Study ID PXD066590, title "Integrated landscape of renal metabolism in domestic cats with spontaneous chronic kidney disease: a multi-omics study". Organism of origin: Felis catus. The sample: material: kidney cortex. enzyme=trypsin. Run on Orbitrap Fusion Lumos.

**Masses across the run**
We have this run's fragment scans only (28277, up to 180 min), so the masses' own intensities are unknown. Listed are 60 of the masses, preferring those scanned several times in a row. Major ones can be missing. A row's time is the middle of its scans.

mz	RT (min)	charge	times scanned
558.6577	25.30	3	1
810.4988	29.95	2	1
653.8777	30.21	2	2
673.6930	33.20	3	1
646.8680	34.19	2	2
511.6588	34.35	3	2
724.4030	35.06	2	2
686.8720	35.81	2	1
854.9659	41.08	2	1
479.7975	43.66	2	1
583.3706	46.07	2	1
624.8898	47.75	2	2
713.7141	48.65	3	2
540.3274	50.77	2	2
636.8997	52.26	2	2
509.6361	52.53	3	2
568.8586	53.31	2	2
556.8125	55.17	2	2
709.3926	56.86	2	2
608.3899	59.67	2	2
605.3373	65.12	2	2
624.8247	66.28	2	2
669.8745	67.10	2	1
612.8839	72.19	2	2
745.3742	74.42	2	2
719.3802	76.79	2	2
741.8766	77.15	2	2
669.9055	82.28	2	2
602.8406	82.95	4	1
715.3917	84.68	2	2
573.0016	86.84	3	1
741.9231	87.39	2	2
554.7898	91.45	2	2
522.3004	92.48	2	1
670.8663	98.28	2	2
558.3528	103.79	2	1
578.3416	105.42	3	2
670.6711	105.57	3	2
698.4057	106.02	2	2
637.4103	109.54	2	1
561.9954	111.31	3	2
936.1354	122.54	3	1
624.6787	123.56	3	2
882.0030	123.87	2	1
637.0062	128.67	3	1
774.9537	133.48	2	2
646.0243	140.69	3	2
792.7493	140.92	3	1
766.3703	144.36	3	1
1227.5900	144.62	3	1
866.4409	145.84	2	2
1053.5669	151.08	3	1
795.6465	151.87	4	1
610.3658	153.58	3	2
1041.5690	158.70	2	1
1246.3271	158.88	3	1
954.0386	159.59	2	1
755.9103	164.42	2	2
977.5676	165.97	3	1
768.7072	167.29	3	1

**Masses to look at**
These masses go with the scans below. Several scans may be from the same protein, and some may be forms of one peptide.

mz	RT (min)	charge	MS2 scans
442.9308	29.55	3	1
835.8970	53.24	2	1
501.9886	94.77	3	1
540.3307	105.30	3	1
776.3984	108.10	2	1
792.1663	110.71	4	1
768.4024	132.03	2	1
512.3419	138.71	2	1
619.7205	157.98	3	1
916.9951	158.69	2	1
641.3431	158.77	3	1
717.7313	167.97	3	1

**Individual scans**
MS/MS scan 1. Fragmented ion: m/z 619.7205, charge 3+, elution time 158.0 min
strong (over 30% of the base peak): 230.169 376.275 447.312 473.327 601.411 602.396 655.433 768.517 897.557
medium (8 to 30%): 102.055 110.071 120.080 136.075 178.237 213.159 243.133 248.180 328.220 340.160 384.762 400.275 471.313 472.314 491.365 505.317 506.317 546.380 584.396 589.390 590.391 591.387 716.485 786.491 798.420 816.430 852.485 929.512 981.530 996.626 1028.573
Peak assignments: y1 +K[+229.1629] 376.275, y2 +A 447.312, y3 +V 546.380, y5 +GI 716.485, b6 816.430, b7 +L 929.512, b8 +V 1028.573, b6-H2O 798.420, immonium E 102.055, whole tag 230.169
Top hit: [+229.1629]-VGEDVSLVLGIVAK[+229.1629], 99%
Protein: NLR family member X1 (NLRX1, A0ABI7XRU9)

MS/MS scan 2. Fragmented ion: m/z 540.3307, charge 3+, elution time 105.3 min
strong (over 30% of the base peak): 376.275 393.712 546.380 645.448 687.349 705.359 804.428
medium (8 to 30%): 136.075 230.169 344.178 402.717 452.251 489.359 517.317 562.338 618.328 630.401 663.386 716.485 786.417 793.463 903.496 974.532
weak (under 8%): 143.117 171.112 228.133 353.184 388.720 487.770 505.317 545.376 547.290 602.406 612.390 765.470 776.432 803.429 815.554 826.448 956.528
Peak assignments: y1 +K[+229.1629] 376.275, y2 +L 489.359, y3 +G 546.380, y4 +V 645.448, y5 +A 716.485, y6 +V 815.554, b3 +[+229.1629]-DTT 547.290, b4 +A 618.328, b5 +S 705.359, b6 +V 804.428, b7 +V 903.496, b8 +A 974.532, b5-H2O 687.349, b6-H2O 786.417, b8-H2O 956.528, a6 776.432, VA-CO internal 143.117, VA internal 171.112, AVG internal 228.133, whole tag 230.169
Top hit: [+229.1629]-DTTASVVAVGLK[+229.1629], 99%
Protein: enoyl-CoA hydratase (HADHA, A0ABI7XMS2)
Likely also present: [+229.1629]-SISLYYTGEK[+229.1629], 3+, precursor 540.31. Ions: y2 505.317, b3 517.317, y3 562.338, b4 630.401, y4 663.386, b5 793.463, y5 826.448

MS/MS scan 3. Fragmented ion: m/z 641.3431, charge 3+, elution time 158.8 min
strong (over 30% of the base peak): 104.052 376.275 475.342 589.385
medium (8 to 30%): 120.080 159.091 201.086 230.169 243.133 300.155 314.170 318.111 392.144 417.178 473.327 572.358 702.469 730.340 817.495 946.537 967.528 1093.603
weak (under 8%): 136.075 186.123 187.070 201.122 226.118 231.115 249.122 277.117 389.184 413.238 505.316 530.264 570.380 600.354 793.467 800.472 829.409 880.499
Peak assignments: y1 +K[+229.1629] 376.275, y2 +V 475.342, y3 +N 589.385, y4 +L 702.469, y5 +D 817.495, y6 +E 946.537, y7 +F 1093.603, b2 +AD 187.070, b3 +M 318.111, b4 +V 417.178, b5 +I 530.264, b7 +EA 730.340, b8 +V 829.409, y3-NH3 572.358, y5-NH3 800.472, a4 389.184, EA internal 201.086, MV internal 231.115, IE internal 243.133, FE-CO internal 249.122, FE internal 277.117, EAV internal 300.155, IEA internal 314.170, FED internal 392.144, VIEA internal 413.238, immonium M 104.052, immonium F 120.080, whole tag 230.169
Top hit: ADMVIEAVFEDLNVK[+229.1629], 99%
Protein: enoyl-CoA hydratase (HADHA, A0ABI7XMS2)

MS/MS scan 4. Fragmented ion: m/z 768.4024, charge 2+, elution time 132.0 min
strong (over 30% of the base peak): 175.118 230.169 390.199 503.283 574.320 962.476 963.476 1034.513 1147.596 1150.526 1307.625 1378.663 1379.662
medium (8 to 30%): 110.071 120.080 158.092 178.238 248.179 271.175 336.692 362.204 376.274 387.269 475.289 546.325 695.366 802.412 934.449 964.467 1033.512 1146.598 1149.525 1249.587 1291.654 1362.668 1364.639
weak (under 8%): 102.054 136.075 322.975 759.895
Peak assignments: y1 +R 175.118, y3 +VL 387.269, y8 962.476, y9 +A 1033.512, y10 +L 1146.598, b1 +[+229.1629]-C[+57.0215] 390.199, b2 +L 503.283, b3 +A 574.320, b5 +PM 802.412, b8 +MSE 1149.525, y1-NH3 158.092, y2-NH3 271.175, a1 362.204, a2 475.289, a3 546.325, immonium E 102.054, whole tag 230.169
Top hit: [+229.1629]-C[+57.0215]LAPMMSEVLR, 99%
Protein: enoyl-CoA hydratase (HADHA, A0ABI7XMS2)

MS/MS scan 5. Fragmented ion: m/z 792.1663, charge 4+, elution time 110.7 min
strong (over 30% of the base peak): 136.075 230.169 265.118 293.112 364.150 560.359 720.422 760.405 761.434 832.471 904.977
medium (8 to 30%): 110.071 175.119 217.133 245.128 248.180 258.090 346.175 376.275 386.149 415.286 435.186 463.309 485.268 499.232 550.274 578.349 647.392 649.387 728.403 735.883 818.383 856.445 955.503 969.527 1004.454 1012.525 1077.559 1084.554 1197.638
Peak assignments: y1 +K[+229.1629] 376.275, y2 +S 463.309, y3 +P 560.359, y4 +S 647.392, y5 +N 761.434, y6 +A 832.471, y7 +H 969.527, y7++ 485.268, y8 +D 1084.554, y9 +I 1197.638, y13++ 856.445, y14++ +P 904.977, y15++ +T 955.503, y17++ +PF 1077.559, b2 +YE 293.112, b3 +A 364.150, b4 +A 435.186, b7 +YGK[+229.1629] 1012.525, a2 265.118, PF-CO internal 217.133, PF internal 245.128, PC[+57.0215] internal 258.090, PFT internal 346.175, PC[+57.0215]Q internal 386.149, GK[+229.1629] internal 415.286, PC[+57.0215]QL internal 499.232, YGK[+229.1629] internal 578.349, AYGK[+229.1629] internal 649.387, immonium H 110.071, immonium Y 136.075, whole tag 230.169
Top hit: YEAAYGK[+229.1629]PFTPC[+57.0215]QLLIDHANSPSK[+229.1629], 99%
Protein: enoyl-CoA hydratase (HADHA, A0ABI7XMS2)

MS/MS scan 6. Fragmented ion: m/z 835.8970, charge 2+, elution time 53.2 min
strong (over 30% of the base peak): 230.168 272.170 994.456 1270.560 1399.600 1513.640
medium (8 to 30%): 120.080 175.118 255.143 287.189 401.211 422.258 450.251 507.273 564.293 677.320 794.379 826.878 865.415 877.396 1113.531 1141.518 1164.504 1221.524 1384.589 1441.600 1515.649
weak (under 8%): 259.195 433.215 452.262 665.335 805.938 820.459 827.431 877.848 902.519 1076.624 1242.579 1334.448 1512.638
Peak assignments: y1 +R 175.118, y2 +P 272.170, y3 +E 401.211, y5 +FE 677.320, y7 +AE 877.396, y10 +GTE 1164.504, y11 +G 1221.524, y12 +Y 1384.589, b1 +[+229.1629]-G 287.189, b2 +Y 450.251, b3 +G 507.273, b4 +G 564.293, b5 +T 665.335, b6 +E 794.379, b7 +A 865.415, b8 +E 994.456, b9 +F 1141.518, b10 +E 1270.560, b11 +E 1399.600, y2-NH3 255.143, a1 259.195, a2 422.258, a9 1113.531, a10 1242.579, p-H2O++ 826.878, immonium F 120.080, whole tag 230.168
Top hit: [+229.1629]-GYGGTEAEFEEPR, 99%
Protein: LDL receptor related protein associated protein 1 (LRPAP1, A0ABI7ZB08)

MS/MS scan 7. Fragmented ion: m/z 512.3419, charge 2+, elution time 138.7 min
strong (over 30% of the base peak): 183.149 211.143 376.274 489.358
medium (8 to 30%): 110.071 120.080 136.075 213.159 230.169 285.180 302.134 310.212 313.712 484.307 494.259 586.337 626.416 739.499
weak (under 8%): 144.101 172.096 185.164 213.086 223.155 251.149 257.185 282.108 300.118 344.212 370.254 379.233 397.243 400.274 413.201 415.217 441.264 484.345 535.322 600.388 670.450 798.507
Peak assignments: y1 +K[+229.1629] 376.274, y2 +L 489.358, b2 +IP 211.143, b5 +NPL 535.322, a2 183.149, whole tag 230.169
Top hit: IPNPLLK[+229.1629], 85% or another sequence or form, 15%
Protein: Protein phosphatase 1 regulatory subunit 1A (PPP1R1A, A0ABI8A379)

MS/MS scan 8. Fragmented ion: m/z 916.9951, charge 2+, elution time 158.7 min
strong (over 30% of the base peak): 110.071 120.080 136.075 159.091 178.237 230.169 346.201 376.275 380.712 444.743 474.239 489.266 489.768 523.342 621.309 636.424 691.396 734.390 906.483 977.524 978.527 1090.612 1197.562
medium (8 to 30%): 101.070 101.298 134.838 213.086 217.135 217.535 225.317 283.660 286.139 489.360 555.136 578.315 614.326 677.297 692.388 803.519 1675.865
Peak assignments: y1 +K[+229.1629] 376.275, y2 +F 523.342, y3 +I 636.424, b2 +[+229.1629]-ED 474.239, b3 +F 621.309, b4 +L 734.390, b8 1197.562, immonium F 120.080, whole tag 230.169
Top hit: [+229.1629]-EDFLSNFDIFK[+229.1629], 99%
Protein: Sodium-coupled monocarboxylate transporter 1 (SLC5A8, A0ABI7Y6W7)

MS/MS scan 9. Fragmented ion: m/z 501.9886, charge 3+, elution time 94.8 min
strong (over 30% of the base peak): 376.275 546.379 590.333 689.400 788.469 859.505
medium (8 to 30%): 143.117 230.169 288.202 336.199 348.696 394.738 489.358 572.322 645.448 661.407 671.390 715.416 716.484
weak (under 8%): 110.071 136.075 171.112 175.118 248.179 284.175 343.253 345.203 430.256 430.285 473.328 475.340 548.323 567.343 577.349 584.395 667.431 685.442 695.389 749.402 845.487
Compared with scan 2, this peptide measures about 115.03 Da lighter. The peaks in common include that scan's y1, y2, y3, y4 and y5. Shifted by that mass: scan 2's b5 to 590.333 (b4 here), b6 to 689.400 (b5 here), b7 to 788.469 (b6 here), b8 to 859.505 (b7 here).
Peak assignments: y1 +K[+229.1629] 376.275, y2 +L 489.358, y3 +G 546.379, y4 +V 645.448, y5 +A 716.484, b4 590.333, b5 +V 689.400, b6 +V 788.469, b7 +A 859.505, b4-H2O 572.322, b5-H2O 671.390, a5 661.407, VA-CO internal 143.117, VA internal 171.112, whole tag 230.169
Top hit: [+229.1629]-TTASVVAVGLK[+229.1629], 99%
Protein: enoyl-CoA hydratase (HADHA, A0ABI7XMS2)

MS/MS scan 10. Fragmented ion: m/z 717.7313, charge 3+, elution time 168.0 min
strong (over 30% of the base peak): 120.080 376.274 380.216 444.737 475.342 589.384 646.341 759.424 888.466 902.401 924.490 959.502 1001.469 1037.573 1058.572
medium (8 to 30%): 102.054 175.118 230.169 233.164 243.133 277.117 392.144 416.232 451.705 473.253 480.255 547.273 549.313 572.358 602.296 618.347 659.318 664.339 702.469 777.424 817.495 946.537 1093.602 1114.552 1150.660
Against scan 3, this peptide measures about 229.16 Da heavier. The peaks in common include that scan's y1, y2, y3, y4, y5, y6 and y7. Shifted by that mass: that scan's b2 to 416.232, b3 to 547.273, b4 to 646.341, b5 to 759.424, b7 to 959.502.
Peak assignments: y1 +K[+229.1629] 376.274, y2 +V 475.342, y3 +N 589.384, y4 +L 702.469, y5 +D 817.495, y6 +E 946.537, y7 +F 1093.602, b2 +[+229.1629]-AD 416.232, b3 +M 547.273, b4 +V 646.341, b5 +I 759.424, b6 +E 888.466, b7 +A 959.502, b8 +V 1058.572, y3-NH3 572.358, a4 618.347, IE internal 243.133, FE internal 277.117, FED internal 392.144, immonium E 102.054, immonium F 120.080, whole tag 230.169
Top hit: [+229.1629]-ADMVIEAVFEDLNVK[+229.1629], 99%
Protein: enoyl-CoA hydratase (HADHA, A0ABI7XMS2)

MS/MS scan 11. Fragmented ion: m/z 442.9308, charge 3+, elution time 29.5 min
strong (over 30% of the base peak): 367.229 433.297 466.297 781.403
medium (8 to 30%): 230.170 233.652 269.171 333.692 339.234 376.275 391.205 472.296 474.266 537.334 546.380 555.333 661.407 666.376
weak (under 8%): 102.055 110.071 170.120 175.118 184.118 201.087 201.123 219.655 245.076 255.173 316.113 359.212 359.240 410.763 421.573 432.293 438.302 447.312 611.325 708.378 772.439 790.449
Peak assignments: y1 +K[+229.1629] 376.275, y2 +G 433.297, y3 +L 546.380, y4 +D 661.407, y5 +E 790.449, b1 +[+229.1629]-H 367.229, b1++ 184.118, b2 +V 466.297, b2++ 233.652, b3 +A 537.334, b3++ 269.171, b4 +E 666.376, b4++ 333.692, b5 +D 781.403, b5++ 391.205, y5-H2O 772.439, a1 339.234, a2 438.302, AE internal 201.087, ED internal 245.076, AED internal 316.113, immonium E 102.055, immonium H 110.071, whole tag 230.170
Top hit: [+229.1629]-HVAEDLGK[+229.1629], 99%
Protein: enoyl-CoA hydratase (HADHA, A0ABI7XMS2)

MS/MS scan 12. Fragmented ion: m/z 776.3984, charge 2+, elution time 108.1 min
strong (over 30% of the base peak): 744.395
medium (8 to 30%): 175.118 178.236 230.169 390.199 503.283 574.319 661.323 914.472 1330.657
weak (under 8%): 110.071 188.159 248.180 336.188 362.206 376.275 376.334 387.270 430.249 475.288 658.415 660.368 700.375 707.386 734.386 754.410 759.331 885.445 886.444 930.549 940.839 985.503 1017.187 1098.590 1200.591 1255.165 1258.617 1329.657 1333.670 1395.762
Compared with scan 4, the neutral mass is about 15.99 Da heavier. The peaks in common include scan 4's b1, b2, b3, y1 and y3.
Peak assignments: y1 +R 175.118, y3 +VL 387.270, y6 +MSE 734.386, b1 +[+229.1629]-C[+57.0215] 390.199, b2 +L 503.283, b3 +A 574.319, y8-CH4SO 914.472, y9-CH4SO 985.503, y10-CH4SO 1098.590, b5-CH4SO 754.410, b6-CH4SO 885.445, b9-CH4SO 1200.591, a1 362.206, a2 475.288, p-CH4SO++ 744.395, whole tag 230.169
Top hit: [+229.1629]-C[+57.0215]LAPM[+15.9949]MSEVLR, 95%
Protein: enoyl-CoA hydratase (HADHA, A0ABI7XMS2)

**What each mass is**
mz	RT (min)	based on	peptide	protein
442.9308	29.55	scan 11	[+229.1629]-HVAEDLGK[+229.1629]	HADHA
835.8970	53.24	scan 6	[+229.1629]-GYGGTEAEFEEPR	LRPAP1
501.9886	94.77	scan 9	[+229.1629]-TTASVVAVGLK[+229.1629]	HADHA
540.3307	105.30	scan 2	[+229.1629]-DTTASVVAVGLK[+229.1629]	HADHA
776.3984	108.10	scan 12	[+229.1629]-C[+57.0215]LAPM[+15.9949]MSEVLR	HADHA
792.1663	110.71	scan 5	YEAAYGK[+229.1629]PFTPC[+57.0215]QLLIDHANSPSK[+229.1629]	HADHA
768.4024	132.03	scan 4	[+229.1629]-C[+57.0215]LAPMMSEVLR	HADHA
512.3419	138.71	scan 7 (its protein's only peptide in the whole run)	IPNPLLK[+229.1629]	PPP1R1A (rests on one peptide)
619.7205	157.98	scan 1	[+229.1629]-VGEDVSLVLGIVAK[+229.1629]	NLRX1
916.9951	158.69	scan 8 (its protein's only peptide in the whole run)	[+229.1629]-EDFLSNFDIFK[+229.1629]	SLC5A8 (rests on one peptide)
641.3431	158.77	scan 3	ADMVIEAVFEDLNVK[+229.1629]	HADHA
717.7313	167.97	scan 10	[+229.1629]-ADMVIEAVFEDLNVK[+229.1629]	HADHA

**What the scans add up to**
- Scans 2, 3, 4, 5, 9, 10, 11 and 12: 6 peptides of enoyl-CoA hydratase (HADHA, A0ABI7XMS2). These scans cover residues 441-455, 520-531, 550-560, 598-605 and 764-787 of its 791 residues.